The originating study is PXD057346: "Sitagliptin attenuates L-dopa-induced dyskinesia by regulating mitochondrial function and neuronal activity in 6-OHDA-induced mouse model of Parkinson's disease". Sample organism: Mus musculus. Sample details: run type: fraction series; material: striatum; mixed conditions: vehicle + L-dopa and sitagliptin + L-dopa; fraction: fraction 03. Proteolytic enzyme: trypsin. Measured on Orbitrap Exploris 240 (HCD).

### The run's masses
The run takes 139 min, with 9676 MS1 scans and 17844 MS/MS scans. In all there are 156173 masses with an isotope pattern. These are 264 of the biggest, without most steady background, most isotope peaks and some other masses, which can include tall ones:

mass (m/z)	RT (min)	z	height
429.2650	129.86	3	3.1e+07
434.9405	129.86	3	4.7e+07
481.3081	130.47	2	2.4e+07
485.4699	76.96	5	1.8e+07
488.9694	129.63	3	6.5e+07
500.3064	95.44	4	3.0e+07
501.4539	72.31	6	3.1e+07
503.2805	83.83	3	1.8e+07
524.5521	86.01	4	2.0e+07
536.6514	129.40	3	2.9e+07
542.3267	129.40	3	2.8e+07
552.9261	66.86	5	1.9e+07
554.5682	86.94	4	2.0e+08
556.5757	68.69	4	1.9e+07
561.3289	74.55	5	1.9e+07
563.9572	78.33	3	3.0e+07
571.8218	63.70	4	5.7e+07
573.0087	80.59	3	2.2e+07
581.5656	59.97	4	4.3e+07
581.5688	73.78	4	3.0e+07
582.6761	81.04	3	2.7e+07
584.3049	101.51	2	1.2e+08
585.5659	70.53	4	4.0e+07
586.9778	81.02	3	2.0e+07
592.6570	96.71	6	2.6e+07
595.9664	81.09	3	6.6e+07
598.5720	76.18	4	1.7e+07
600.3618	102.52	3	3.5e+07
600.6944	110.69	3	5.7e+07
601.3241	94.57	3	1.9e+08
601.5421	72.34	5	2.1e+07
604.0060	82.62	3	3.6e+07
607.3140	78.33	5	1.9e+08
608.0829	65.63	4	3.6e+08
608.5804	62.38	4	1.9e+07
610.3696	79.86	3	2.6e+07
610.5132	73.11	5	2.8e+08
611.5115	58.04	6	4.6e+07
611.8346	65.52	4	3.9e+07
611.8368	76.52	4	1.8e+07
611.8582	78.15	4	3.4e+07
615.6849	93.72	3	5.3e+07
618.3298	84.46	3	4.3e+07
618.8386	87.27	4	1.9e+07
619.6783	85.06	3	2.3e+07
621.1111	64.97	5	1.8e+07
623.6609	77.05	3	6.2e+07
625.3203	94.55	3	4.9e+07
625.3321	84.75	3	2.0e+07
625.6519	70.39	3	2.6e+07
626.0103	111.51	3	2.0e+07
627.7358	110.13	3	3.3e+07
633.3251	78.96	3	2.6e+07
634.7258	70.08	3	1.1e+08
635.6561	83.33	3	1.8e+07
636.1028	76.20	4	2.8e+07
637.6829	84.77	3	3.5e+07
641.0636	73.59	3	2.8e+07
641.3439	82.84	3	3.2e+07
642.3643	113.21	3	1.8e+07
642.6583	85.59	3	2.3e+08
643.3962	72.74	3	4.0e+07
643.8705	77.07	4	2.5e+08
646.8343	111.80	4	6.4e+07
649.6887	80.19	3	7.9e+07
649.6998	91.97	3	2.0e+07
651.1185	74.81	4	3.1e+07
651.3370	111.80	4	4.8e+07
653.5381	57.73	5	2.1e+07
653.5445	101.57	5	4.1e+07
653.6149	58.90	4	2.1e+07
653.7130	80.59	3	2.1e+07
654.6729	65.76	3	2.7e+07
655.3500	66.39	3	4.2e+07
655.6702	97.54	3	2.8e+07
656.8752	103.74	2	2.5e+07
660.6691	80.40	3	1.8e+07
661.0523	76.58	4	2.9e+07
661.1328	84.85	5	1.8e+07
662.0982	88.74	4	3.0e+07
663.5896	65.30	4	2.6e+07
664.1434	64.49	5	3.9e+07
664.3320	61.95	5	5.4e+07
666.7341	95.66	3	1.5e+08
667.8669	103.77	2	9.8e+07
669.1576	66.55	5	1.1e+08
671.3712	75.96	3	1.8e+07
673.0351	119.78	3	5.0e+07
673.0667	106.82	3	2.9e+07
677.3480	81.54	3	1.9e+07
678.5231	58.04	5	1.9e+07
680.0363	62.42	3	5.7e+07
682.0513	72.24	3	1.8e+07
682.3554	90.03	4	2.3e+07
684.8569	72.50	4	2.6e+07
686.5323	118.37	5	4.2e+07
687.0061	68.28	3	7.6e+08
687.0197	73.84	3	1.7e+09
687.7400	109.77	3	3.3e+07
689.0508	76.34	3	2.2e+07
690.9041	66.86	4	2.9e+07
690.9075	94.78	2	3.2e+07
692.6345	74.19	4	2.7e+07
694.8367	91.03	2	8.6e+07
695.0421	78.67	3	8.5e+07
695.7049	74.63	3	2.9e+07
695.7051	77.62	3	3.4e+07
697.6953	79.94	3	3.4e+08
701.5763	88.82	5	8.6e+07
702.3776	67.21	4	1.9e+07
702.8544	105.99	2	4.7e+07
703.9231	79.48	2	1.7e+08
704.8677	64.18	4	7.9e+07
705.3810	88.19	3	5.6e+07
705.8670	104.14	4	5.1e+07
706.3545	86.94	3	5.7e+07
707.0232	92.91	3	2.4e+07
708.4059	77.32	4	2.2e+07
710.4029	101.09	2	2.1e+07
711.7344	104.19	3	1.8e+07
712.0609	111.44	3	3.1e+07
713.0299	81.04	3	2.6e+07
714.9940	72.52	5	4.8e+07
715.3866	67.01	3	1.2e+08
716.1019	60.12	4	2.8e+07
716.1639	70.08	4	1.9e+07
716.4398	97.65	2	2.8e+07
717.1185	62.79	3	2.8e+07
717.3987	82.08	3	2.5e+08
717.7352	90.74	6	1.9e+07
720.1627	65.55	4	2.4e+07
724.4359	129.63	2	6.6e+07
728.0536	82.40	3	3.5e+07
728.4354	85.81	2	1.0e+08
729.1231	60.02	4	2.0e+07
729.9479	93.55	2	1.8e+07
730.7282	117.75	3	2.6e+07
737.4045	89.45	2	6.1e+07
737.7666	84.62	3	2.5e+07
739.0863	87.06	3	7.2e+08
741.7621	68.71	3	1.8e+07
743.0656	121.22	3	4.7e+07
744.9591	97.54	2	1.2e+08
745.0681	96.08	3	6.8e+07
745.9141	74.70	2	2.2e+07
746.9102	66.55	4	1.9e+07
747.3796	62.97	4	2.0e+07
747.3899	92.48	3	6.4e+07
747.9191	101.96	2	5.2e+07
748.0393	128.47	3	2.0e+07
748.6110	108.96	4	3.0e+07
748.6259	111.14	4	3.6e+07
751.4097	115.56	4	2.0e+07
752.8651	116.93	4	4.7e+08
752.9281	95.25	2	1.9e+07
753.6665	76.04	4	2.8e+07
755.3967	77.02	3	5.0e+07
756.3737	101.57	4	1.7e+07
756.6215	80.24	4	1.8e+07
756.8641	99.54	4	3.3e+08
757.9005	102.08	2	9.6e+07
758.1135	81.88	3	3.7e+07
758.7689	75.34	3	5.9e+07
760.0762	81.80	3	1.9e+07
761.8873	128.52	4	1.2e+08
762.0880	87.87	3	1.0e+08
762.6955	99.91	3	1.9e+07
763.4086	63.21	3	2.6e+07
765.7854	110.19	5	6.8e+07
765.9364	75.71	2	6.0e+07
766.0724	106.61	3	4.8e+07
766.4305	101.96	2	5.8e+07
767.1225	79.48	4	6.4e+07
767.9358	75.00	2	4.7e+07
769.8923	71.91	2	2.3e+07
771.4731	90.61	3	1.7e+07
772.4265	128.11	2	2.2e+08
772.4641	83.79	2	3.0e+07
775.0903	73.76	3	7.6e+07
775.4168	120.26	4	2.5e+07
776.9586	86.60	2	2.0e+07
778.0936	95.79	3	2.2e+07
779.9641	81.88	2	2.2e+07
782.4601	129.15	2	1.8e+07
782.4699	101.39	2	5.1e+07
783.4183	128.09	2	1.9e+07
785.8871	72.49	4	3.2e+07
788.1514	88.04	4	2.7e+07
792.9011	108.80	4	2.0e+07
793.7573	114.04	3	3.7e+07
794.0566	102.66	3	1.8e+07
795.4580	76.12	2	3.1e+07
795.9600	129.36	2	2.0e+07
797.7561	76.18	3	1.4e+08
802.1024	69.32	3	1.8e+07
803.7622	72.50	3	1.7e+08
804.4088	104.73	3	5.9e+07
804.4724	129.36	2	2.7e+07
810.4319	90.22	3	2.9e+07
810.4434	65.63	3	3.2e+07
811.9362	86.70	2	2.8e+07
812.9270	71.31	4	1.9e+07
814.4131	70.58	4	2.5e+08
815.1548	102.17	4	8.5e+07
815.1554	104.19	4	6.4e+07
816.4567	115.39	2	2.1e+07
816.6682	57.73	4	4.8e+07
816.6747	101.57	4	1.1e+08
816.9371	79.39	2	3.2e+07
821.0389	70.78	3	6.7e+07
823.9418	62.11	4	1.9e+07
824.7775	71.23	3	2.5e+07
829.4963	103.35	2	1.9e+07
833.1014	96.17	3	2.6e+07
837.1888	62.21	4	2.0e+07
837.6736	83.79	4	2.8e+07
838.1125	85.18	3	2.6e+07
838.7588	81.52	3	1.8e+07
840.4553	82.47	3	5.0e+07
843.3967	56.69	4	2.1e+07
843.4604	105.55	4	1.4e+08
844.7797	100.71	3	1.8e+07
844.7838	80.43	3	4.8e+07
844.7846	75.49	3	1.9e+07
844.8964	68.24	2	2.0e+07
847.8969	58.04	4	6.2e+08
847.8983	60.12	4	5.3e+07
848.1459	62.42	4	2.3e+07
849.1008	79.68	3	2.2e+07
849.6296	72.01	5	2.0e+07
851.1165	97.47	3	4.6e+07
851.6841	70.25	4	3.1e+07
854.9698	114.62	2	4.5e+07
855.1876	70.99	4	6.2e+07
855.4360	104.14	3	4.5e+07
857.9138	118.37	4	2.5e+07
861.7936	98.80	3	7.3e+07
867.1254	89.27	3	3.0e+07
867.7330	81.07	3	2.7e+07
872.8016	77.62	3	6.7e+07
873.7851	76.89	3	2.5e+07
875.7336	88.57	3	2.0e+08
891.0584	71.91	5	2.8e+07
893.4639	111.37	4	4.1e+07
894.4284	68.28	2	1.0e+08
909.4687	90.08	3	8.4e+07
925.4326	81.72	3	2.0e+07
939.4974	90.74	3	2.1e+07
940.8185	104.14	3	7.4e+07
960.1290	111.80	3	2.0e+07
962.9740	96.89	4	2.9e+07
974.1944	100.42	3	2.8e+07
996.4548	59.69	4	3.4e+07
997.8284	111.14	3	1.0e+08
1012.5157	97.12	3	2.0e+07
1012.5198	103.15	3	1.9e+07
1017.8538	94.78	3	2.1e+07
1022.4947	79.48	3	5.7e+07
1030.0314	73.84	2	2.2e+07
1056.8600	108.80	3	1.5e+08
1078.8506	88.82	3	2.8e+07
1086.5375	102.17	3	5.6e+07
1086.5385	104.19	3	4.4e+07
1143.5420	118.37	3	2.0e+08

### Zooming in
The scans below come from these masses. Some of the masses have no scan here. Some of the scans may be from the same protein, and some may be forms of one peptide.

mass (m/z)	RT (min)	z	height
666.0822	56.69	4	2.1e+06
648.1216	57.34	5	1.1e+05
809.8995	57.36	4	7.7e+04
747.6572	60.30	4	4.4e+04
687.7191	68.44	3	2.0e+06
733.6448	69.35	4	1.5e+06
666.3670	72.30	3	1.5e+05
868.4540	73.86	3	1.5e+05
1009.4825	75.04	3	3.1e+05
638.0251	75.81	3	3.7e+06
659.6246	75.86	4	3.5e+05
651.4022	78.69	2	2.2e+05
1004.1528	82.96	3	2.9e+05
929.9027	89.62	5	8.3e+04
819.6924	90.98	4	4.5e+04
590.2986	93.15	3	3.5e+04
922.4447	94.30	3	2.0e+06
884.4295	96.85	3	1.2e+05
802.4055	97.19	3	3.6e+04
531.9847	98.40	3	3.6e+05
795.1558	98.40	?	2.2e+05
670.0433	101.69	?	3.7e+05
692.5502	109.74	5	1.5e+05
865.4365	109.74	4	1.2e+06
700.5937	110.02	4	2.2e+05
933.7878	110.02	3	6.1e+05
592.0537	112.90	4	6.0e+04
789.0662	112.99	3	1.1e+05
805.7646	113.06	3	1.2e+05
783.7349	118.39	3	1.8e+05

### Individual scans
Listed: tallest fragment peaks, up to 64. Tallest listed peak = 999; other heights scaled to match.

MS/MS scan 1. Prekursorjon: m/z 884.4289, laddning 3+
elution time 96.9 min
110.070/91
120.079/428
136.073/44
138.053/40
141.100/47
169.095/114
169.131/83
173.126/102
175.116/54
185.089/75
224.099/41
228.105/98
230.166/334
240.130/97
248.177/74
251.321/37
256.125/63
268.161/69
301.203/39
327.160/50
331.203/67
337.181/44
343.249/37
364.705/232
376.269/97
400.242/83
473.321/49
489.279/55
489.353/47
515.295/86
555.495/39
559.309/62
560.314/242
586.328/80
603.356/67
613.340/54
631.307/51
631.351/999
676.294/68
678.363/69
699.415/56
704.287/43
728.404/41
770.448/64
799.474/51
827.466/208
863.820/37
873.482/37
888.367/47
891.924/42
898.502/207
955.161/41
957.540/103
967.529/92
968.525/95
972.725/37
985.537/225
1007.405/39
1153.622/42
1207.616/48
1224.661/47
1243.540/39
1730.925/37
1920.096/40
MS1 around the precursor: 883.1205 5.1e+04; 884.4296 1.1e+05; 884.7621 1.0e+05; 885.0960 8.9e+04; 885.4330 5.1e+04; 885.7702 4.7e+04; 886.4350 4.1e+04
Call: (tmt)-ASTAAPVASPAAPSPGSSGGGGFFSSLS
Probability correct: 0.90
Source protein: Synapsin-1 (Syn1, O88935)
Ions assigned: y14 at 1243.540 | b1 at 301.203 | b3 at 489.279 | b4 at 560.314 | b5 at 631.351 | b6 at 728.404 | b7 at 827.466 | b8 at 898.502 | b9 at 985.537 | b11 at 1153.622 | b12 at 1224.661 | b5-H2O at 613.340 | b9-H2O at 967.529 | a5 at 603.356 | a7 at 799.474 | a9 at 957.540 | int(AP-CO) at 141.100 | int(AP) at 169.095 | int(SP) at 185.089 | int(AAP) at 240.130 | int(ASP) at 256.125 | int(APV) at 268.161 | int(ASPA) at 327.160 | int(PAAP) at 337.181 | immonium F at 120.079 | intact tag at 230.166 | b9-H2O M+1 at 968.525

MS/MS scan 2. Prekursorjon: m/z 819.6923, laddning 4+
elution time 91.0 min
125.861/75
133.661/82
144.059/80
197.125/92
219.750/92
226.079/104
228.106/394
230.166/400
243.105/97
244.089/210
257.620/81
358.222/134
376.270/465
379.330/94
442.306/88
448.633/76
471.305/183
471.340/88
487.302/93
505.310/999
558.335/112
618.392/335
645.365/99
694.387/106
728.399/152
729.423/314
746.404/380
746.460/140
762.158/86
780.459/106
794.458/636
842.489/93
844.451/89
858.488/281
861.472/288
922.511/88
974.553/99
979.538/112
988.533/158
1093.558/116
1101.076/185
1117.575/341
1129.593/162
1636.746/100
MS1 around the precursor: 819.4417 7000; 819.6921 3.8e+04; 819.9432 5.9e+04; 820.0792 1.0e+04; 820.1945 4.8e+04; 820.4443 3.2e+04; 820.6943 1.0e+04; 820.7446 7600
Call: (tmt)-QLSSTIEELK(tmt)QQNQDTLDQLEK(tmt)
Probability correct: 0.99
Source protein: Golgin subfamily A member 2 (Golga2, Q921M4)
Ions assigned: y1 at 376.270 | y2 at 505.310 | y3 at 618.392 | y5 at 861.472 | y6 at 974.553 | b1 at 358.222 | b2 at 471.305 | b3 at 558.335 | b4 at 645.365 | b7 at 988.533 | b8 at 1117.575 | b10++ at 794.458 | b11++ at 858.488 | b12++ at 922.511 | b13++ at 979.538 | b15++ at 1101.076 | y2-H2O at 487.302 | y4-NH3 at 729.423 | y5-NH3 at 844.451 | b5-H2O at 728.399 | int(QN) at 243.105 | int(QD) at 244.089 | int(LK(tmt)) at 471.340 | intact tag at 230.166

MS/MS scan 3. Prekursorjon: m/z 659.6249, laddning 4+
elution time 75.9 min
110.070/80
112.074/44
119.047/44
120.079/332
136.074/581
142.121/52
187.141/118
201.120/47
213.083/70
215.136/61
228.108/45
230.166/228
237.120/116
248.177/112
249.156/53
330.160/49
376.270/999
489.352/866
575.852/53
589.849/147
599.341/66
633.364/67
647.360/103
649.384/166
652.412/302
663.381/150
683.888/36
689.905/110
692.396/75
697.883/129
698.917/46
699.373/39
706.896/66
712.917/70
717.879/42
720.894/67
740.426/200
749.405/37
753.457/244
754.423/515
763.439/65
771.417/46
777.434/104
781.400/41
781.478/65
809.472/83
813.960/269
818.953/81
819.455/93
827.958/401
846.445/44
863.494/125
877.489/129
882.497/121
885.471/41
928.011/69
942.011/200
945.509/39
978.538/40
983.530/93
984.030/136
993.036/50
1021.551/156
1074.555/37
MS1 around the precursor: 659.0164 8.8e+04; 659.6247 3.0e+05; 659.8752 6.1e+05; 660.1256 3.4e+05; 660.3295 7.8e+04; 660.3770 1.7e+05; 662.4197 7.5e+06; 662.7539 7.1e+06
Call: LTDIRPIPDK(tmt)EFVETYIK(tmt)
Probability correct: 0.99
Source protein: Syndetin (Vps50, Q8CI71)
Ions assigned: y1 at 376.270 | y2 at 489.352 | y3 at 652.412 | y4 at 753.457 | y5 at 882.497 | y12+++ at 647.360 | b2 at 215.136 | b3 at 330.160 | b5 at 599.341 | b7 at 809.472 | b9 at 1021.551 | b10++ at 689.905 | b11++ at 754.423 | b12++ at 827.958 | b13++ at 877.489 | b14++ at 942.011 | b12-H2O++ at 818.953 | b15-H2O++ at 983.530 | a2 at 187.141 | a7 at 781.478 | int(PD) at 213.083 | int(PDK(tmt)E) at 699.373 | int(PDK(tmt)EF) at 846.445 | int(PDK(tmt)EFV) at 945.509 | immonium F at 120.079 | immonium Y at 136.074 | intact tag at 230.166 | b12-H2O++ M+1 at 819.455 | b15-H2O++ M+1 at 984.030

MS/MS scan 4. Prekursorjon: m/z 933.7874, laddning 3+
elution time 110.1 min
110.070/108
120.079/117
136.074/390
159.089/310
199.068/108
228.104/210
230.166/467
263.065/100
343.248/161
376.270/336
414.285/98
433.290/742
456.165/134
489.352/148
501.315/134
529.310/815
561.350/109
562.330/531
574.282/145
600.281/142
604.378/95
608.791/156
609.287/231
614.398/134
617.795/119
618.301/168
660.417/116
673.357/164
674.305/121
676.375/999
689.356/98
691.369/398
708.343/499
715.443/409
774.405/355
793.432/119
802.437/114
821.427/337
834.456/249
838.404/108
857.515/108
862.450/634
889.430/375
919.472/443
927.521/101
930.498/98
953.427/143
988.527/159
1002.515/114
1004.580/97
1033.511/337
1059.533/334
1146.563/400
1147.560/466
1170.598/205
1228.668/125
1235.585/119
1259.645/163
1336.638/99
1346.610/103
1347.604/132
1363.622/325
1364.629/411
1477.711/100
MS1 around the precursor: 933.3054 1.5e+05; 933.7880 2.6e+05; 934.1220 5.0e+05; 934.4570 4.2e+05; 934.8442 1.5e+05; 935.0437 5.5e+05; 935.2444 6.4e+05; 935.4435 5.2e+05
Call: (tmt)-LADFWGNNSEILSGLDM(ox)EEGK(tmt)
Probability correct: 0.99
Source protein: Transport and Golgi organization 2 homolog (Tango2, P54797)
Ions assigned: y1 at 376.270 | y2 at 433.290 | y3 at 562.330 | y4 at 691.369 | y5 at 838.404 | y6 at 953.427 | b1 at 343.248 | b2 at 414.285 | b3 at 529.310 | b4 at 676.375 | b5 at 862.450 | b6 at 919.472 | b7 at 1033.511 | b8 at 1147.560 | b10 at 1363.622 | y4-H2O at 673.357 | y5-CH4SO at 774.405 | y6-CH4SO at 889.430 | y7-CH4SO at 1002.515 | y8-CH4SO at 1059.533 | y9-CH4SO at 1146.563 | y10-CH4SO at 1259.645 | a3 at 501.315 | a5 at 834.456 | int(DM(ox)) at 263.065 | immonium F at 120.079 | immonium W at 159.089 | intact tag at 230.166 | b10 M+1 at 1364.629

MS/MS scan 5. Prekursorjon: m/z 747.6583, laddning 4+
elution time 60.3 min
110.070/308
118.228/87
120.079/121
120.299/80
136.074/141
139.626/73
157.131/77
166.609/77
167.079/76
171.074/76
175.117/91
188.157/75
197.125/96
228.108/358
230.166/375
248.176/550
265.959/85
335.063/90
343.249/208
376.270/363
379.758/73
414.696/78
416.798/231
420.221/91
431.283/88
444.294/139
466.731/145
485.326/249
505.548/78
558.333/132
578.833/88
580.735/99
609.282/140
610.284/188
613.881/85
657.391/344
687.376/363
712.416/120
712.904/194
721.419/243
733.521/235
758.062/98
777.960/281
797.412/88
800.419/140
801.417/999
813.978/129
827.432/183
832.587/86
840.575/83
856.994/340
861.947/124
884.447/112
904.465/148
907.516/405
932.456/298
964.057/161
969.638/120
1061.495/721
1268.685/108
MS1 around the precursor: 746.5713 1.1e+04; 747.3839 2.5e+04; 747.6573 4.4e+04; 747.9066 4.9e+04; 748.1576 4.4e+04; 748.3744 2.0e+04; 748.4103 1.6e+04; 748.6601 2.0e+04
Call: (tmt)-LTNENMEITSALQSEQHVK(tmt)K(tmt)
Probability correct: 0.99
Source protein: Golgin subfamily A member 2 (Golga2, Q921M4)
Ions assigned: y1 at 376.270 | y2 at 733.521 | y3 at 832.587 | y3++ at 416.798 | y4 at 969.638 | y4++ at 485.326 | y6++ at 613.881 | y7++ at 657.391 | y8++ at 721.419 | y9++ at 777.960 | y11++ at 856.994 | y12++ at 907.516 | y13++ at 964.057 | b1 at 343.249 | b2 at 444.294 | b3 at 558.333 | b4 at 687.376 | b5 at 801.417 | b6 at 932.456 | b7 at 1061.495 | y8-H2O++ at 712.416 | y8-NH3++ at 712.904 | a6 at 904.465 | immonium H at 110.070 | intact tag at 230.166

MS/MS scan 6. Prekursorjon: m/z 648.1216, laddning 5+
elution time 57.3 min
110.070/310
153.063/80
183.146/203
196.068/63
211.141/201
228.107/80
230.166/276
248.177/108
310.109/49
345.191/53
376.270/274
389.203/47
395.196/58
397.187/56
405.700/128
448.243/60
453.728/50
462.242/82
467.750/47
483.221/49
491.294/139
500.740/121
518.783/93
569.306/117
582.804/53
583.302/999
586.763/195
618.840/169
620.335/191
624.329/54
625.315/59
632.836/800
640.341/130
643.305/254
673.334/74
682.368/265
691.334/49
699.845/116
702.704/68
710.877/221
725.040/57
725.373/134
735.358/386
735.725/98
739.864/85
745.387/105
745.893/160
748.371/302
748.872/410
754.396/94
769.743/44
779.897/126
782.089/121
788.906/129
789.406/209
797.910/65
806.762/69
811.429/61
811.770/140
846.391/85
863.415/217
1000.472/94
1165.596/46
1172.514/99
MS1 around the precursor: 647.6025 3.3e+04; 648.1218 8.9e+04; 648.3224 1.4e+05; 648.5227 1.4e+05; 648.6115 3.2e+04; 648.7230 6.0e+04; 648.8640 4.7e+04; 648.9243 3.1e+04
Call: (tmt)-DGRDHIIEVVGSSM(ox)PLIGDHQDEDK(tmt)
Probability correct: 0.99
Source protein: Synapsin-1 (Syn1, O88935)
Ions assigned: y1 at 376.270 | y2 at 491.294 | y3 at 620.335 | y4 at 735.358 | y5 at 863.415 | y6 at 1000.472 | y6++ at 500.740 | y8 at 1172.514 | y8++ at 586.763 | y9++ at 643.305 | y10++ at 699.845 | y11++ at 748.371 | y17+++ at 691.334 | b1 at 345.191 | b4 at 673.334 | b5++ at 405.700 | b6++ at 462.242 | b7++ at 518.783 | b8 at 1165.596 | b8++ at 583.302 | b8+++ at 389.203 | b9++ at 632.836 | b10++ at 682.368 | b11++ at 710.877 | b12++ at 754.396 | b13++ at 797.910 | y5-NH3 at 846.391 | y11-NH3++ at 739.864 | b5-NH3++ at 397.187 | b6-NH3++ at 453.728 | b9-NH3++ at 624.329 | b12-H2O++ at 745.387 | b13-H2O++ at 788.906 | int(PL-CO) at 183.146 | int(PL) at 211.141 | int(GDH) at 310.109 | immonium H at 110.070 | intact tag at 230.166 | b12-H2O++ M+1 at 745.893 | y11++ M+1 at 748.872 | b13-H2O++ M+1 at 789.406

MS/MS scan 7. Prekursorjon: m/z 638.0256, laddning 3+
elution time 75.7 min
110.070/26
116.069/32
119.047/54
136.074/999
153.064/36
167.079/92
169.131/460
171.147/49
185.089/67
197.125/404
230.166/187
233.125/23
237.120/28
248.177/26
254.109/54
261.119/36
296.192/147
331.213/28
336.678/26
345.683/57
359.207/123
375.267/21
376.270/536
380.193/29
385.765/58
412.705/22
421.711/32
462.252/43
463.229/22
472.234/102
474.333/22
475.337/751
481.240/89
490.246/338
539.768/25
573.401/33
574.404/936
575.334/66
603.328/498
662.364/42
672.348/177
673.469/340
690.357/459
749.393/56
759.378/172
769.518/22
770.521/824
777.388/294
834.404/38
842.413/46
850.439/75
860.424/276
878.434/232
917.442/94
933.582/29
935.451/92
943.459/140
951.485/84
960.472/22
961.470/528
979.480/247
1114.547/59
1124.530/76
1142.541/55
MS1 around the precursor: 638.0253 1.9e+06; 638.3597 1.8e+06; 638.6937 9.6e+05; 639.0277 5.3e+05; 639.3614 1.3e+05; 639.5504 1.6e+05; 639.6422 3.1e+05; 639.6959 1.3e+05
Call: (tmt)-EMLSSTTYPVVVK(tmt)
Probability correct: 0.99
Source protein: Synapsin-1 (Syn1, O88935)
Ions assigned: y1 at 376.270 | y2 at 475.337 | y3 at 574.404 | y4 at 673.469 | y5 at 770.521 | y5++ at 385.765 | y6 at 933.582 | b1 at 359.207 | b2 at 490.246 | b3 at 603.328 | b4 at 690.357 | b5 at 777.388 | b6 at 878.434 | b7 at 979.480 | b8 at 1142.541 | b2-H2O at 472.234 | b4-H2O at 672.348 | b5-H2O at 759.378 | b6-H2O at 860.424 | b7-H2O at 961.470 | b8-H2O at 1124.530 | a1 at 331.213 | a2 at 462.252 | a3 at 575.334 | a4 at 662.364 | a5 at 749.393 | a6 at 850.439 | a7 at 951.485 | a8 at 1114.547 | int(PV-CO) at 169.131 | int(PV) at 197.125 | int(YP-CO) at 233.125 | int(YP) at 261.119 | int(PVV) at 296.192 | immonium Y at 136.074 | intact tag at 230.166

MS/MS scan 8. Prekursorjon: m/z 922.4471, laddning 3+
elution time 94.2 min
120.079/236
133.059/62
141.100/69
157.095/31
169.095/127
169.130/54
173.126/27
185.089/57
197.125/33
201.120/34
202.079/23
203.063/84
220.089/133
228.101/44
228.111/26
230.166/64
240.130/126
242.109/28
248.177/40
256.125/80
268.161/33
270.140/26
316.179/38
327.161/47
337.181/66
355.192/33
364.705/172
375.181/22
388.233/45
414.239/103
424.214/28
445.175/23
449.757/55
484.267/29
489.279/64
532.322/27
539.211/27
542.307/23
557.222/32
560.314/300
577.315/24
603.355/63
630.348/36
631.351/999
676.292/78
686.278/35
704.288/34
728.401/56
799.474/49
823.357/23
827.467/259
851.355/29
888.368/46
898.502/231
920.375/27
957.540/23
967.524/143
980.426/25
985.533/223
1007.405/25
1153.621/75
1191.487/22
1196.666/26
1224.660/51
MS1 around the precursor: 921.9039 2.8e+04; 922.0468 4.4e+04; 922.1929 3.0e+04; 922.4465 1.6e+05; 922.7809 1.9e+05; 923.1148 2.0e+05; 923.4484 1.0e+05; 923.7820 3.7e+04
Compared with scan 1, this peptide measures about 114.05 Da heavier. The peaks in common include scan 1's b4, b5, b6, b7, b8, b9, b11 and b12.
Call: (tmt)-ASTAAPVASPAAPSPGSSGGGGFFSSLSN
Probability correct: 0.90
Source protein: Synapsin-1 (Syn1, O88935)
Ions assigned: y1 at 133.059 | y2 at 220.089 | b2 at 388.233 | b3 at 489.279 | b4 at 560.314 | b5 at 631.351 | b6 at 728.401 | b7 at 827.467 | b8 at 898.502 | b9 at 985.533 | b11 at 1153.621 | b12 at 1224.660 | y2-H2O at 202.079 | y2-NH3 at 203.063 | b4-H2O at 542.307 | b9-H2O at 967.524 | a4 at 532.322 | a5 at 603.355 | a7 at 799.474 | a9 at 957.540 | a12 at 1196.666 | int(AP-CO) at 141.100 | int(SP-CO) at 157.095 | int(AP) at 169.095 | int(PV-CO) at 169.130 | int(SL-CO) at 173.126 | int(SP) at 185.089 | int(PV) at 197.125 | int(SL) at 201.120 | int(AAP) at 240.130 | int(SPG) at 242.109 | int(ASP) at 256.125 | int(APV) at 268.161 | int(ASPA) at 327.161 | int(PAAP) at 337.181 | int(PVAS) at 355.192 | int(SSLS) at 375.181 | int(PAAPS) at 424.214 | immonium F at 120.079 | intact tag at 230.166

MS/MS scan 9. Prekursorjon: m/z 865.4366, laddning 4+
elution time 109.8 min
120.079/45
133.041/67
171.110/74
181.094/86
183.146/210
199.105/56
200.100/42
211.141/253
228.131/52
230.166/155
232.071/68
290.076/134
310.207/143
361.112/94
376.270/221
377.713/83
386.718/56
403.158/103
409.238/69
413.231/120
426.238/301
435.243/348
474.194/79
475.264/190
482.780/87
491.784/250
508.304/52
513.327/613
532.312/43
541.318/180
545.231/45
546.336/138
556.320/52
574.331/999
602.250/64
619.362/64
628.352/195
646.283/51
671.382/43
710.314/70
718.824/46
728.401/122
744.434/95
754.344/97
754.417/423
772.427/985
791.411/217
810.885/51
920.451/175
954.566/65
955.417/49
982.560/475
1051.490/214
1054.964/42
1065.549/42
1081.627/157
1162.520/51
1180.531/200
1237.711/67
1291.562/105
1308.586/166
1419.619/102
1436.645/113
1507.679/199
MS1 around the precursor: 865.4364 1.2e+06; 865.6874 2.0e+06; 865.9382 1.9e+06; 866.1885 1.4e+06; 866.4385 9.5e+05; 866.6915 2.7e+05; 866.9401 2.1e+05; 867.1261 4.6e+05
Call: (tmt)-SGTVPTPLVVGLGAAC(cam)ELAQQEMEYDHK(tmt)
Probability correct: 0.99
Source protein: Cysteine desulfurase (Nfs1, Q9Z1J3)
Ions assigned: y1 at 376.270 | y2 at 513.327 | y3 at 628.352 | y4 at 791.411 | y5 at 920.451 | y6 at 1051.490 | y7 at 1180.531 | y8 at 1308.586 | y9 at 1436.645 | y9++ at 718.824 | y10 at 1507.679 | y10++ at 754.344 | y11++ at 810.885 | y13++ at 955.417 | y16++ at 1054.964 | b3 at 475.264 | b4 at 574.331 | b5 at 671.382 | b6 at 772.427 | b8 at 982.560 | b9 at 1081.627 | b11 at 1237.711 | y7-H2O at 1162.520 | y8-NH3 at 1291.562 | y8-NH3++ at 646.283 | y9-NH3 at 1419.619 | y9-NH3++ at 710.314 | b4-H2O at 556.320 | b6-H2O at 754.417 | a4 at 546.336 | a6 at 744.434 | a8 at 954.566 | int(GL) at 171.110 | int(PT-H2O) at 181.094 | int(PL-CO) at 183.146 | int(PT) at 199.105 | int(AQ) at 200.100 | int(PL) at 211.141 | int(GLG) at 228.131 | int(AC(cam)) at 232.071 | int(C(cam)E) at 290.076 | int(PLV) at 310.207 | int(AC(cam)E) at 361.112 | int(C(cam)EL) at 403.158 | int(PTPL) at 409.238 | int(AC(cam)EL) at 474.194 | int(PTPLV) at 508.304 | immonium C(cam) at 133.041 | intact tag at 230.166

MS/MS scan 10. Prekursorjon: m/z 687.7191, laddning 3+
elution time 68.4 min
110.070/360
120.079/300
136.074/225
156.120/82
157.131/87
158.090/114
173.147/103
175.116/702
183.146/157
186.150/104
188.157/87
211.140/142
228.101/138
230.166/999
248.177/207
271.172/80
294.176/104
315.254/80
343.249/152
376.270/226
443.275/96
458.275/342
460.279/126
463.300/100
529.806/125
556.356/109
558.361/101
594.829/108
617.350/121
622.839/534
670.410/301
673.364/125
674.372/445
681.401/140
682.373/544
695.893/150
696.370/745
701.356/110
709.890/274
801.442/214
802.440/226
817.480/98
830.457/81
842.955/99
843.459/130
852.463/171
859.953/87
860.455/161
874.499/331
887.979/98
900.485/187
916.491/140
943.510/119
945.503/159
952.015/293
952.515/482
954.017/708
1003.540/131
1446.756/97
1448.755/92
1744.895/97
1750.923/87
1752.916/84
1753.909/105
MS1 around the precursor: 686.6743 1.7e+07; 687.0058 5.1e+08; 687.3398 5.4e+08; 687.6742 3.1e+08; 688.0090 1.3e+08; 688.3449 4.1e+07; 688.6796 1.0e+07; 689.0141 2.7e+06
Call: (tmt)-LDNEK(tmt)EGFPITAIR
Probability correct: 0.99
Source protein: Cyclin-dependent kinase 13 (Cdk13, Q69ZA1) (or a close relative)
Ions assigned: y1 at 175.116 | y4 at 460.279 | y6 at 670.410 | y7 at 817.480 | y8 at 874.499 | y9 at 1003.540 | y12++ at 802.440 | y13++ at 859.953 | b1 at 343.249 | b2 at 458.275 | b4 at 701.356 | b5++ at 529.806 | b7++ at 622.839 | b8++ at 696.370 | b10++ at 801.442 | y1-NH3 at 158.090 | y2-NH3 at 271.172 | b11-H2O++ at 842.955 | a1 at 315.254 | a4 at 673.364 | immonium F at 120.079 | intact tag at 230.166 | b11-H2O++ M+1 at 843.459 | y13++ M+1 at 860.455

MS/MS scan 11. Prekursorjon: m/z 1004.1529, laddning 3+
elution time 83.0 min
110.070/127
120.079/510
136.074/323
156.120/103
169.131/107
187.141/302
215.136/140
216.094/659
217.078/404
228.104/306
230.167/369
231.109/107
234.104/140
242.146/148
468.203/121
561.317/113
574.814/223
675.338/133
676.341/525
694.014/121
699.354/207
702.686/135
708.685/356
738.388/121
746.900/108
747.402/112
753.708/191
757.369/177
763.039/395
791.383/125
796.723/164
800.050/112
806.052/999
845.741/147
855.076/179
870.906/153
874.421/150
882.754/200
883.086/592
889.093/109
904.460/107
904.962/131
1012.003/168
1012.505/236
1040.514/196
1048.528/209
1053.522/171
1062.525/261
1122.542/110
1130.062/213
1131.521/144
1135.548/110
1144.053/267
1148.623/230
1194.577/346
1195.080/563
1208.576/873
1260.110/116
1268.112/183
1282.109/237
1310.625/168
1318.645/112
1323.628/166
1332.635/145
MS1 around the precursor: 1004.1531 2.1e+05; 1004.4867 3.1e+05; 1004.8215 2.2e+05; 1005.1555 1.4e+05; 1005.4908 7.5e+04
Call: (tmt)-SMLDK(tmt)DTSRWETNTYEFTLQS
Probability correct: 0.99
Source protein: Transport and Golgi organization 2 homolog (Tango2, P54797)
Ions assigned: y2 at 234.104 | y19+++ at 855.076 | b3 at 561.317 | b4 at 676.341 | b6 at 1148.623 | b6++ at 574.814 | b9++ at 746.900 | b11++ at 904.460 | b13++ at 1012.003 | b14++ at 1062.525 | b15++ at 1144.053 | b16++ at 1208.576 | b17++ at 1282.109 | b18++ at 1332.635 | y2-H2O at 216.094 | y2-NH3 at 217.078 | b9-NH3++ at 738.388 | b14-H2O++ at 1053.522 | b15-NH3++ at 1135.548 | b18-H2O++ at 1323.628 | immonium F at 120.079 | immonium Y at 136.074 | intact tag at 230.167 | b9++ M+1 at 747.402 | b11++ M+1 at 904.962 | b13++ M+1 at 1012.505

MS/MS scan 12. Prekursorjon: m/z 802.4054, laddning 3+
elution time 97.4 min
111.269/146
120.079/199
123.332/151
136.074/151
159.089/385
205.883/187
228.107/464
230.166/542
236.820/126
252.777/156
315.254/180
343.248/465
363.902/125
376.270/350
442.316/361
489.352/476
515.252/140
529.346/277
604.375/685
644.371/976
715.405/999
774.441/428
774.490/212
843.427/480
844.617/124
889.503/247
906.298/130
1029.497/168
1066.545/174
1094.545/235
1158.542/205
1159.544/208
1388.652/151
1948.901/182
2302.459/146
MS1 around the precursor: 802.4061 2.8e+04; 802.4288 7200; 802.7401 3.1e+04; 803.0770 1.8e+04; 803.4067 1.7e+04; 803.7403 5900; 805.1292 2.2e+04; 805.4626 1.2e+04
Call: LREM(ox)SPLWEMVQDGIDLK(tmt)
Probability correct: 0.90
Source protein: Cysteine desulfurase (Nfs1, Q9Z1J3)
Ions assigned: y1 at 376.270 | y2 at 489.352 | y3 at 604.375 | y5 at 774.490 | y6 at 889.503 | b7 at 843.427 | b8 at 1029.497 | b8++ at 515.252 | b9 at 1158.542 | b11 at 1388.652 | b9-CH4SO at 1094.545 | immonium W at 159.089 | intact tag at 230.166 | b9 M+1 at 1159.544

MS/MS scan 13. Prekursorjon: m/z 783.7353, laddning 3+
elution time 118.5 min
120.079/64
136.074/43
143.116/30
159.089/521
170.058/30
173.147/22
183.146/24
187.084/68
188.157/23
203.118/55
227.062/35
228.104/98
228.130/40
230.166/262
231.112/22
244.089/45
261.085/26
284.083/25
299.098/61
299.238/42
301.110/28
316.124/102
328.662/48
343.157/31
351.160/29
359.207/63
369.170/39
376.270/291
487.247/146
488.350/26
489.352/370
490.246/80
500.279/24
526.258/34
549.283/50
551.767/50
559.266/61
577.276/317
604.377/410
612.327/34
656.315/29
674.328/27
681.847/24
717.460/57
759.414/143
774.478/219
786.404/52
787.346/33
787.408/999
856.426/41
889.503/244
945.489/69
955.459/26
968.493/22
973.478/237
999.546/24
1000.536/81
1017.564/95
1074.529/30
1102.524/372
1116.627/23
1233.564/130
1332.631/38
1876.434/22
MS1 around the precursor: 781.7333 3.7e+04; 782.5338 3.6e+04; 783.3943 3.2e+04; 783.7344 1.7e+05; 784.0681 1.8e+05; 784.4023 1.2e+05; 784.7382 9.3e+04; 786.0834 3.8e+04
Against scan 12, this peptide measures about 56.01 Da lighter. The peaks in common include scan 12's y1, y2, y3, y5 and y6. Shifted by that mass: that scan's b7 to 787.408 (b5 here), b8 to 973.478 (b6 here), b9 to 1102.524 (b7 here), b11 to 1332.631 (b9 here).
Call: (tmt)-EMSPLWEMVQDGIDLK(tmt)
Probability correct: 0.99
Source protein: Cysteine desulfurase (Nfs1, Q9Z1J3)
Ions assigned: y1 at 376.270 | y2 at 489.352 | y3 at 604.377 | y4 at 717.460 | y5 at 774.478 | y6 at 889.503 | y7 at 1017.564 | y8 at 1116.627 | b1 at 359.207 | b2 at 490.246 | b3 at 577.276 | b4 at 674.328 | b5 at 787.408 | b6 at 973.478 | b7 at 1102.524 | b8 at 1233.564 | b9 at 1332.631 | y7-H2O at 999.546 | y7-NH3 at 1000.536 | y7-H2O++ at 500.279 | b3-H2O at 559.266 | b4-H2O at 656.315 | a3 at 549.283 | a5 at 759.414 | a6 at 945.489 | a7 at 1074.529 | int(MV-CO) at 203.118 | int(VQ) at 228.130 | int(MV) at 231.112 | int(QD) at 244.089 | int(EM) at 261.085 | int(QDG) at 301.110 | int(WE) at 316.124 | int(VQD) at 343.157 | int(PLWE) at 526.258 | immonium W at 159.089 | intact tag at 230.166

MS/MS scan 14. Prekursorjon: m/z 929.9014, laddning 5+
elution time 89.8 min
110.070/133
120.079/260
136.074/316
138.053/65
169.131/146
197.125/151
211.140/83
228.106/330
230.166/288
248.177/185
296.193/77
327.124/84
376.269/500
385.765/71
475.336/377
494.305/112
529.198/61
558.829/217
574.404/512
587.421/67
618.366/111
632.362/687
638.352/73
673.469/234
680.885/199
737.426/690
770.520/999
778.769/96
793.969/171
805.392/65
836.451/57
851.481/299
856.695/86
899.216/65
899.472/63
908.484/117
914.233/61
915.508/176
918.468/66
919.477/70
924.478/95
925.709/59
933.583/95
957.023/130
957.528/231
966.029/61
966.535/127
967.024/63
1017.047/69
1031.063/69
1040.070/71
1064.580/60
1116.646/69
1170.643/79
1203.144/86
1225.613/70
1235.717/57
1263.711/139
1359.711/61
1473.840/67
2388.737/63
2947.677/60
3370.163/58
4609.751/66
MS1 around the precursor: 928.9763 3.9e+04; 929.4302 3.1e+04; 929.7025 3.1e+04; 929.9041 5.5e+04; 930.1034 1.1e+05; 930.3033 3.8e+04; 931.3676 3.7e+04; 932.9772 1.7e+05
Compared with scan 7, this peptide measures about 2733.42 Da heavier. Shared peaks include that scan's y1, y2, y3, y4, y5, y5++ and y6.
Call: (tmt)-K(tmt)LGTEEFPLIDQTFYPN(deam)HK(tmt)EM(ox)LSSTTYPVVVK(tmt)
Probability correct: 0.55
Alternatives: (tmt)-K(tmt)LGTEEFPLIDQTFYPNHK(tmt)EM(ox)LSSTTYPVVVK(tmt) as its M+1 isotope (0.35)
Source protein: Synapsin-1 (Syn1, O88935)
Ions assigned under the best match: y1 at 376.269 | y2 at 475.336 | y3 at 574.404 | y4 at 673.469 | y5 at 770.520 | y5++ at 385.765 | y6 at 933.583 | y17++ at 1203.144 | b1 at 587.421 | b5++ at 494.305 | b6 at 1116.646 | b6++ at 558.829 | b7 at 1263.711 | b7++ at 632.362 | b8++ at 680.885 | b9 at 1473.840 | b9++ at 737.426 | b10++ at 793.969 | b11++ at 851.481 | b12++ at 915.508 | b13++ at 966.029 | b13-H2O++ at 957.023 | a7 at 1235.717 | int(PV-CO) at 169.131 | int(PV) at 197.125 | int(PL) at 211.140 | int(PVV) at 296.193 | immonium H at 110.070 | immonium F at 120.079 | immonium Y at 136.074 | intact tag at 230.166 | b13-H2O++ M+1 at 957.528 | b13++ M+1 at 966.535

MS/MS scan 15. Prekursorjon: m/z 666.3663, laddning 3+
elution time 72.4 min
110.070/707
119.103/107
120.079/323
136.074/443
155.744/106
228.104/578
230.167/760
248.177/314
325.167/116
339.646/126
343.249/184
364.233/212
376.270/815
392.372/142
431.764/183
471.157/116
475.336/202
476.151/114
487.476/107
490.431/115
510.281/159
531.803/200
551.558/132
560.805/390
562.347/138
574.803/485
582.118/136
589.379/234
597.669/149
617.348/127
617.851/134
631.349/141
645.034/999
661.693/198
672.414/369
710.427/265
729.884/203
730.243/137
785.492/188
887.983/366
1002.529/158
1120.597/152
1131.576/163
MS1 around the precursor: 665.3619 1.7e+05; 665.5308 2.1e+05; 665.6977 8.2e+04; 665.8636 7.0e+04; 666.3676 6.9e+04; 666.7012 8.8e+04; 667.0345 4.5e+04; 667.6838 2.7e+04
Call: (tmt)-LLRDYQ(deam)ELM(ox)NVK(tmt)
Probability correct: 0.95
Source protein: Keratin, type II cytoskeletal 2 epidermal (KRT2, P35908, Homo sapiens) (or a close relative), a common contaminant
Ions assigned: y1 at 376.270 | y2 at 475.336 | y3 at 589.379 | b1 at 343.249 | b4++ at 364.233 | b6++ at 510.281 | b7++ at 574.803 | b8++ at 631.349 | y4-CH4SO at 672.414 | y5-CH4SO at 785.492 | b4-NH3 at 710.427 | b6-NH3 at 1002.529 | b7-NH3 at 1131.576 | precursor-CH4SO+++ at 645.034 | immonium Y at 136.074 | intact tag at 230.167

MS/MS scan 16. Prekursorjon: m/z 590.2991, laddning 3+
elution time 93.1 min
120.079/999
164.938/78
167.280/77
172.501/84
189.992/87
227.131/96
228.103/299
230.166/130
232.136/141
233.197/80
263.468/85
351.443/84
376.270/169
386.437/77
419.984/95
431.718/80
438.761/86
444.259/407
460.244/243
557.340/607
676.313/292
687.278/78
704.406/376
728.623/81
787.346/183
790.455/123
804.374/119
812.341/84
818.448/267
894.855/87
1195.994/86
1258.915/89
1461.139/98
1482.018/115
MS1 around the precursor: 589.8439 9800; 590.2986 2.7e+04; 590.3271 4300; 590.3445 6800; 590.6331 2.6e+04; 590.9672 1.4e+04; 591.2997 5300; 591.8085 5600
Call: (tmt)-VDLFNFQTDVEGR
Probability correct: 0.99
Source protein: F-box/LRR-repeat protein 2 (Fbxl2, Q8BH16)
Ions assigned: y2 at 232.136 | y4 at 460.244 | y6 at 676.313 | y7 at 804.374 | b2 at 444.259 | b3 at 557.340 | b4 at 704.406 | b5 at 818.448 | y7-NH3 at 787.346 | a5 at 790.455 | immonium F at 120.079 | intact tag at 230.166

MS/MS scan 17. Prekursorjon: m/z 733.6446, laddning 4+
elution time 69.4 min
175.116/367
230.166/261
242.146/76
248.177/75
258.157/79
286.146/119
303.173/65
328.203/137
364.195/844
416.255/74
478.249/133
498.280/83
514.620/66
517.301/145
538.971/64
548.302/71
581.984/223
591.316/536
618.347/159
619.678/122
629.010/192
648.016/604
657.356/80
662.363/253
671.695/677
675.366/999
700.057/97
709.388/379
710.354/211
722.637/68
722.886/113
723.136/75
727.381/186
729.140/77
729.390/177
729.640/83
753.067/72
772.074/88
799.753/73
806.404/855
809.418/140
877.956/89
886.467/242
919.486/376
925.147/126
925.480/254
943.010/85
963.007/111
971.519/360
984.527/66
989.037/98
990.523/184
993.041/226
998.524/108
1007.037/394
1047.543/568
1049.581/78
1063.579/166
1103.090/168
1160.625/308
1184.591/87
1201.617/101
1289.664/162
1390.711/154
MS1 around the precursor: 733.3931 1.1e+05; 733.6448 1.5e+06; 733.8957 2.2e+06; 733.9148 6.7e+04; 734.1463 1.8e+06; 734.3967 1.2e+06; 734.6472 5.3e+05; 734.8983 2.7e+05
Call: (tmt)-ERPDVETQK(tmt)TELGALMGTTLQR
Probability correct: 0.99
Source protein: Ubiquitin carboxyl-terminal hydrolase 4 (Usp4, P35123)
Ions assigned: y1 at 175.116 | y2 at 303.173 | y3 at 416.255 | y4 at 517.301 | y5 at 618.347 | y6 at 675.366 | y7 at 806.404 | y8 at 919.486 | y9 at 990.523 | y10 at 1047.543 | y11 at 1160.625 | y12 at 1289.664 | y13 at 1390.711 | y16++ at 989.037 | y18++ at 1103.090 | b2++ at 258.157 | b4 at 727.381 | b4++ at 364.195 | b6++ at 478.249 | b8 at 1184.591 | b9+++ at 514.620 | b10+++ at 548.302 | b11++ at 886.467 | b11+++ at 591.316 | b12++ at 943.010 | b12+++ at 629.010 | b13++ at 971.519 | b13+++ at 648.016 | b14++ at 1007.037 | b14+++ at 671.695 | b15++ at 1063.579 | b15+++ at 709.388 | b16+++ at 753.067 | b17+++ at 772.074 | y2-NH3 at 286.146 | y6-H2O at 657.356 | b2-NH3 at 498.280 | b4-NH3 at 710.354 | b5-NH3 at 809.418 | b11-NH3++ at 877.956 | b13-NH3++ at 963.007 | b14-NH3++ at 998.524 | precursor-H2O++++ at 729.140 | precursor-NH3++++ at 729.390 | int(LQ) at 242.146 | intact tag at 230.166 | precursor-NH3++++ M+1 at 729.640

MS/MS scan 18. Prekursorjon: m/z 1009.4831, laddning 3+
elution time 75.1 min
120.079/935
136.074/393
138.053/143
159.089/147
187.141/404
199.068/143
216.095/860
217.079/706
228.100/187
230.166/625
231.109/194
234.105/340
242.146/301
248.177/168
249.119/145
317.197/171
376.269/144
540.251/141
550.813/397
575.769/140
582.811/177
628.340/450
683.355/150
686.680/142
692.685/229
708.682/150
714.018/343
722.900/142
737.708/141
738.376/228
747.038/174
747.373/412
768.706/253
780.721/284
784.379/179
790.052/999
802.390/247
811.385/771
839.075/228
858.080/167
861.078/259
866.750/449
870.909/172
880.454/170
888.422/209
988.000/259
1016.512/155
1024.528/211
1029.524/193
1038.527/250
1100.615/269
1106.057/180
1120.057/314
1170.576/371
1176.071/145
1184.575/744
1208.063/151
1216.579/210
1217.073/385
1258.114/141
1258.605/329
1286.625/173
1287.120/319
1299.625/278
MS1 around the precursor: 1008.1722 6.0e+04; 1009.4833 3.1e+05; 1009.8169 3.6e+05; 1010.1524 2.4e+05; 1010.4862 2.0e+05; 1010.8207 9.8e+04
Relative to scan 11, this peptide measures about 15.99 Da heavier. Shared peaks include scan 11's y2. Moved by the same mass, divided by the ion's charge: that scan's b6++ to 582.811, b16++ to 1216.579.
Call: (tmt)-SM(ox)LDK(tmt)DTSRWETNTYEFTLQS
Probability correct: 0.60
Alternatives: anything else (0.40)
Source protein: Transport and Golgi organization 2 homolog (Tango2, P54797), if the peptide is right
Ions assigned: y2 at 234.105 | b1 at 317.197 | b6++ at 582.811 | b16++ at 1216.579 | y2-H2O at 216.095 | y2-NH3 at 217.079 | y18-NH3++ at 1217.073 | b16-NH3++ at 1208.063 | immonium F at 120.079 | immonium Y at 136.074 | immonium W at 159.089

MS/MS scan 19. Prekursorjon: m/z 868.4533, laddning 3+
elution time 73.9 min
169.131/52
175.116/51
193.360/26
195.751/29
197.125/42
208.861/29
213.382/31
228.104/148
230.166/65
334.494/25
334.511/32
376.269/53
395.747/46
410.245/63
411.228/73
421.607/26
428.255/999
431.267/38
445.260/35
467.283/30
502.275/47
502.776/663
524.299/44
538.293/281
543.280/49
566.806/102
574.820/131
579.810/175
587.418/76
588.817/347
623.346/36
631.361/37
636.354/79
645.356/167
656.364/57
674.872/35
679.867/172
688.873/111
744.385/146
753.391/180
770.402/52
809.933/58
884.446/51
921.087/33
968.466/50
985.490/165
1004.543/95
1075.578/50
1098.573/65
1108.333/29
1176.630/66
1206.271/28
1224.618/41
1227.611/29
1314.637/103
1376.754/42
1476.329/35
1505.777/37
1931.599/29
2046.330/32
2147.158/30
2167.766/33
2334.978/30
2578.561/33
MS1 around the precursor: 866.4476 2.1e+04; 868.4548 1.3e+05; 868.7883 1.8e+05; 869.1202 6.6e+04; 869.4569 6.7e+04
Call: (tmt)-K(tmt)AC(cam)ADATLSQITNNIDPVGR as its M+1 isotope
Probability correct: 0.90
Source protein: Guanine nucleotide-binding protein G(I)/G(S)/G(T) subunit beta-1 (Gnb1, P62874)
Ions assigned: y1 at 175.116 | y4 at 428.255 | y5 at 543.280 | y6 at 656.364 | y7 at 770.402 | y8 at 884.446 | y9 at 985.490 | y10 at 1098.573 | b1 at 587.418 | b4++ at 445.260 | b5 at 1004.543 | b5++ at 502.776 | b6 at 1075.578 | b6++ at 538.293 | b7 at 1176.630 | b7++ at 588.817 | b8++ at 645.356 | b9++ at 688.873 | y4-H2O at 410.245 | y4-NH3 at 411.228 | y9-NH3 at 968.466 | b7-H2O++ at 579.810 | b8-H2O++ at 636.354 | b9-H2O++ at 679.867 | b10-NH3++ at 744.385 | int(PV-CO) at 169.131 | int(PV) at 197.125 | intact tag at 230.166

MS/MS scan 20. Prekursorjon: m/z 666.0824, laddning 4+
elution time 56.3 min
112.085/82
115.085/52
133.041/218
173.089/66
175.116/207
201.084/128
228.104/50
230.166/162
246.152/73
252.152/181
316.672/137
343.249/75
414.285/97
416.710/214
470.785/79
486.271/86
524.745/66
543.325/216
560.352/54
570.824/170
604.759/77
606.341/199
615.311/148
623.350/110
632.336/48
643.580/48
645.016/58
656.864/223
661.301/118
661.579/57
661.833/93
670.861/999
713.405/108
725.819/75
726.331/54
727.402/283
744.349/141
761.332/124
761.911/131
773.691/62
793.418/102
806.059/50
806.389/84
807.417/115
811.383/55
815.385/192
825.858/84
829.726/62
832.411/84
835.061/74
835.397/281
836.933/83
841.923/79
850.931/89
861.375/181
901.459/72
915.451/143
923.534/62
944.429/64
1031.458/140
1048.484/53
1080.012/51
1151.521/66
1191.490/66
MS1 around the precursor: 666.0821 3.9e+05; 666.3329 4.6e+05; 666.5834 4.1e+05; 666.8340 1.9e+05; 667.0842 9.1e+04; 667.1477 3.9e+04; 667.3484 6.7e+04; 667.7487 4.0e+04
Call: (tmt)-LAEQLRAEAELC(cam)SEAEETRAR
Probability correct: 0.99
Source protein: Myosin-14 (Myh14, Q6URW6)
Ions assigned: y1 at 175.116 | y2 at 246.152 | y4++ at 252.152 | y5 at 632.336 | y5++ at 316.672 | y7 at 832.411 | y7++ at 416.710 | y9 at 1048.484 | y9++ at 524.745 | y10++ at 604.759 | y11++ at 661.301 | y12++ at 725.819 | y13++ at 761.332 | y14++ at 825.858 | y15++ at 861.375 | y20+++ at 773.691 | b1 at 343.249 | b2 at 414.285 | b3 at 543.325 | b6++ at 470.785 | b8++ at 570.824 | b9++ at 606.341 | b10++ at 670.861 | b11++ at 727.402 | b12++ at 807.417 | b13++ at 850.931 | b14++ at 915.451 | b17++ at 1080.012 | b19+++ at 806.059 | y4-NH3 at 486.271 | y5-NH3 at 615.311 | y6-NH3 at 744.349 | y7-NH3 at 815.385 | y8-NH3 at 944.429 | y9-NH3 at 1031.458 | y10-NH3 at 1191.490 | y20-NH3++ at 1151.521 | b6-NH3 at 923.534 | b13-H2O++ at 841.923 | precursor-H2O++++ at 661.579 | int(AE-CO) at 173.089 | int(AE) at 201.084 | immonium R-NH3 at 112.085 | immonium C(cam) at 133.041 | intact tag at 230.166 | precursor-H2O++++ M+1 at 661.833 | b19+++ M+1 at 806.389

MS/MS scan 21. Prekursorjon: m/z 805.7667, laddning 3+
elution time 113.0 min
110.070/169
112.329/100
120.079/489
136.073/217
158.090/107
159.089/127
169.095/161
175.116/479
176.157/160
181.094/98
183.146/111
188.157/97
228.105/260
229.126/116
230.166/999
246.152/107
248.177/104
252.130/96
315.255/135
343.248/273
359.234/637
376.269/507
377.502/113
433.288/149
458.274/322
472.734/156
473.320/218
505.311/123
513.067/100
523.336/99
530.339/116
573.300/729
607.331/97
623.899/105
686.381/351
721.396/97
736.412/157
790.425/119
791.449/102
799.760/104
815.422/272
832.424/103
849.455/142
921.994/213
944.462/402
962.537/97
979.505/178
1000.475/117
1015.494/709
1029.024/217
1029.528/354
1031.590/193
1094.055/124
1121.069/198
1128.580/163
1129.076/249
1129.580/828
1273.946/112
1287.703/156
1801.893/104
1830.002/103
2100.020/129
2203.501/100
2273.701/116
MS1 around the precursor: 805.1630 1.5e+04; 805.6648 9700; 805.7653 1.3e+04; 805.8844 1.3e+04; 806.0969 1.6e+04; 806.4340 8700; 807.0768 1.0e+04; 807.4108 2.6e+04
Call: (tmt)-LN(deam)DLEEALQQAK(tmt)EDLAR
Probability correct: 0.99
Source protein: Keratin, type II cytoskeletal 2 epidermal (KRT2, P35908, Homo sapiens) (or a close relative), a common contaminant
Ions assigned: y1 at 175.116 | y2 at 246.152 | y3 at 359.234 | y7 at 1031.590 | y9 at 1287.703 | y11++ at 736.412 | y14++ at 921.994 | y15++ at 979.505 | b1 at 343.248 | b2 at 458.274 | b3 at 573.300 | b4 at 686.381 | b5 at 815.422 | b6 at 944.462 | b7 at 1015.494 | b8 at 1128.580 | b14++ at 1029.024 | y1-NH3 at 158.090 | y2-NH3 at 229.126 | a1 at 315.255 | precursor-H2O+++ at 799.760 | intact tag at 230.166 | b14++ M+1 at 1029.528

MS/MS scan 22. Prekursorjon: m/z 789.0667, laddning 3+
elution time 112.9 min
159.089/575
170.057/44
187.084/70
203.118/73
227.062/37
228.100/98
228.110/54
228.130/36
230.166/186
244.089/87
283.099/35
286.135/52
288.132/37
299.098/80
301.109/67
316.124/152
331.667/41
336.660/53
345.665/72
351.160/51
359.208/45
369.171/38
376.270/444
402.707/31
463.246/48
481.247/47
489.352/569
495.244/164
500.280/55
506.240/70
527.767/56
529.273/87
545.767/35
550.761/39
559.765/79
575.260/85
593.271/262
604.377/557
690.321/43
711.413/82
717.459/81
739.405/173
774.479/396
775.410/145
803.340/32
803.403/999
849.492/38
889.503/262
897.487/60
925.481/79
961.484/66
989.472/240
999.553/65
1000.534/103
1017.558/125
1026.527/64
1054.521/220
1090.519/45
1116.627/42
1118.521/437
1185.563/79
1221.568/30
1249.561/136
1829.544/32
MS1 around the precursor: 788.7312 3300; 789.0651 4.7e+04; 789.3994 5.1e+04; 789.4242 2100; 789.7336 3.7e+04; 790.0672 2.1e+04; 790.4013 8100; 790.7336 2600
Relative to scan 13, the neutral mass is about 15.99 Da heavier. Shared peaks include that scan's y1, y2, y3, y4, y5, y6, y7 and y8. Moved by the same mass: scan 13's b2 to 506.240, b3 to 593.271, b4 to 690.321, b5 to 803.403, b6 to 989.472.
Call: (tmt)-EM(ox)SPLWEMVQDGIDLK(tmt)
Probability correct: 0.99
Source protein: Cysteine desulfurase (Nfs1, Q9Z1J3)
Ions assigned: y1 at 376.270 | y2 at 489.352 | y3 at 604.377 | y4 at 717.459 | y5 at 774.479 | y6 at 889.503 | y7 at 1017.558 | y8 at 1116.627 | b1 at 359.208 | b2 at 506.240 | b3 at 593.271 | b4 at 690.321 | b5 at 803.403 | b6 at 989.472 | b7 at 1118.521 | b8 at 1249.561 | y7-H2O at 999.553 | y7-NH3 at 1000.534 | y7-H2O++ at 500.280 | b3-CH4SO at 529.273 | b3-H2O at 575.260 | b5-CH4SO at 739.405 | b6-CH4SO at 925.481 | b7-CH4SO at 1054.521 | b8-CH4SO at 1185.563 | a5 at 775.410 | a6 at 961.484 | a7 at 1090.519 | a8 at 1221.568 | int(VQ) at 228.130 | int(QD) at 244.089 | int(DGI) at 286.135 | int(WE-CO) at 288.132 | int(QDG) at 301.109 | int(WE) at 316.124 | immonium W at 159.089 | intact tag at 230.166

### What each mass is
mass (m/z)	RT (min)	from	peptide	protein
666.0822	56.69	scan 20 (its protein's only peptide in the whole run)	(tmt)-LAEQLRAEAELC(cam)SEAEETRAR	Myh14 (rests on one peptide)
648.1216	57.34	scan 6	(tmt)-DGRDHIIEVVGSSM(ox)PLIGDHQDEDK(tmt)	Syn1
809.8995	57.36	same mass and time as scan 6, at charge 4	(tmt)-DGRDHIIEVVGSSM(ox)PLIGDHQDEDK(tmt)	Syn1
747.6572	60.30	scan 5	(tmt)-LTNENMEITSALQSEQHVK(tmt)K(tmt)	Golga2
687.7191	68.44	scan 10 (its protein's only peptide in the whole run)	(tmt)-LDNEK(tmt)EGFPITAIR	Cdk13 (or a close relative) (rests on one peptide)
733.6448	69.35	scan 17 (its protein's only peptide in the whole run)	(tmt)-ERPDVETQK(tmt)TELGALMGTTLQR	Usp4 (rests on one peptide)
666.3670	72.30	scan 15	(tmt)-LLRDYQ(deam)ELM(ox)NVK(tmt)	KRT2 of Homo sapiens (or a close relative), a contaminant
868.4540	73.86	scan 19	(tmt)-K(tmt)AC(cam)ADATLSQITNNIDPVGR as its M+1 isotope	Gnb1
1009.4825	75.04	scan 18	(tmt)-SM(ox)LDK(tmt)DTSRWETNTYEFTLQS (uncertain)	Tango2, if the peptide is right
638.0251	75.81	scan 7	(tmt)-EMLSSTTYPVVVK(tmt)	Syn1
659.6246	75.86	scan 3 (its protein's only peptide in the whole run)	LTDIRPIPDK(tmt)EFVETYIK(tmt)	Vps50 (rests on one peptide)
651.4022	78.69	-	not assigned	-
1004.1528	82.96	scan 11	(tmt)-SMLDK(tmt)DTSRWETNTYEFTLQS	Tango2
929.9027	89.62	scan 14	(tmt)-K(tmt)LGTEEFPLIDQTFYPN(deam)HK(tmt)EM(ox)LSSTTYPVVVK(tmt) (uncertain)	Syn1
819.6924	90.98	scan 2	(tmt)-QLSSTIEELK(tmt)QQNQDTLDQLEK(tmt)	Golga2
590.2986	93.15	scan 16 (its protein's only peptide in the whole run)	(tmt)-VDLFNFQTDVEGR	Fbxl2 (rests on one peptide)
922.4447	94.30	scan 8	(tmt)-ASTAAPVASPAAPSPGSSGGGGFFSSLSN	Syn1
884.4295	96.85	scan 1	(tmt)-ASTAAPVASPAAPSPGSSGGGGFFSSLS	Syn1
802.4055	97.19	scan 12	LREM(ox)SPLWEMVQDGIDLK(tmt)	Nfs1
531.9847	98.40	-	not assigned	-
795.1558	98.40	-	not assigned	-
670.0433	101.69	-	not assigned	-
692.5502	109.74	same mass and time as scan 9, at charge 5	(tmt)-SGTVPTPLVVGLGAAC(cam)ELAQQEMEYDHK(tmt)	Nfs1
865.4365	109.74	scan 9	(tmt)-SGTVPTPLVVGLGAAC(cam)ELAQQEMEYDHK(tmt)	Nfs1
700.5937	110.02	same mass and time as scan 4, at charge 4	(tmt)-LADFWGNNSEILSGLDM(ox)EEGK(tmt)	Tango2
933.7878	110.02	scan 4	(tmt)-LADFWGNNSEILSGLDM(ox)EEGK(tmt)	Tango2
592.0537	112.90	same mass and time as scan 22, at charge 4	(tmt)-EM(ox)SPLWEMVQDGIDLK(tmt)	Nfs1
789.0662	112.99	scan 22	(tmt)-EM(ox)SPLWEMVQDGIDLK(tmt)	Nfs1
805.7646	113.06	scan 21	(tmt)-LN(deam)DLEEALQQAK(tmt)EDLAR	KRT2 of Homo sapiens (or a close relative), a contaminant
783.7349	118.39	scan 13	(tmt)-EMSPLWEMVQDGIDLK(tmt)	Nfs1

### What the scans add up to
- Scans 1, 6, 7, 8 and 14: 5 peptides of Synapsin-1 (Syn1, O88935). These scans cover residues 54-82, 238-269 and 379-403 of its 706 residues.
- Scans 2 and 5: 2 peptides of Golgin subfamily A member 2 (Golga2, Q921M4). These scans cover residues 175-196 and 559-578 of its 999 residues.
- Scans 4 and 11: 2 peptides of Transport and Golgi organization 2 homolog (Tango2, P54797). These scans cover residues 36-56 and 256-276 of its 276 residues. Scan 18 may belong here too.
- Scans 9, 12, 13 and 22: 3 peptides of Cysteine desulfurase (Nfs1, Q9Z1J3). These scans cover residues 295-322 and 435-452 of its 459 residues.
- Scans 15 and 21: 2 peptides of Keratin, type II cytoskeletal 2 epidermal (KRT2, P35908, Homo sapiens), a common contaminant. These scans cover residues 442-470 of its 639 residues.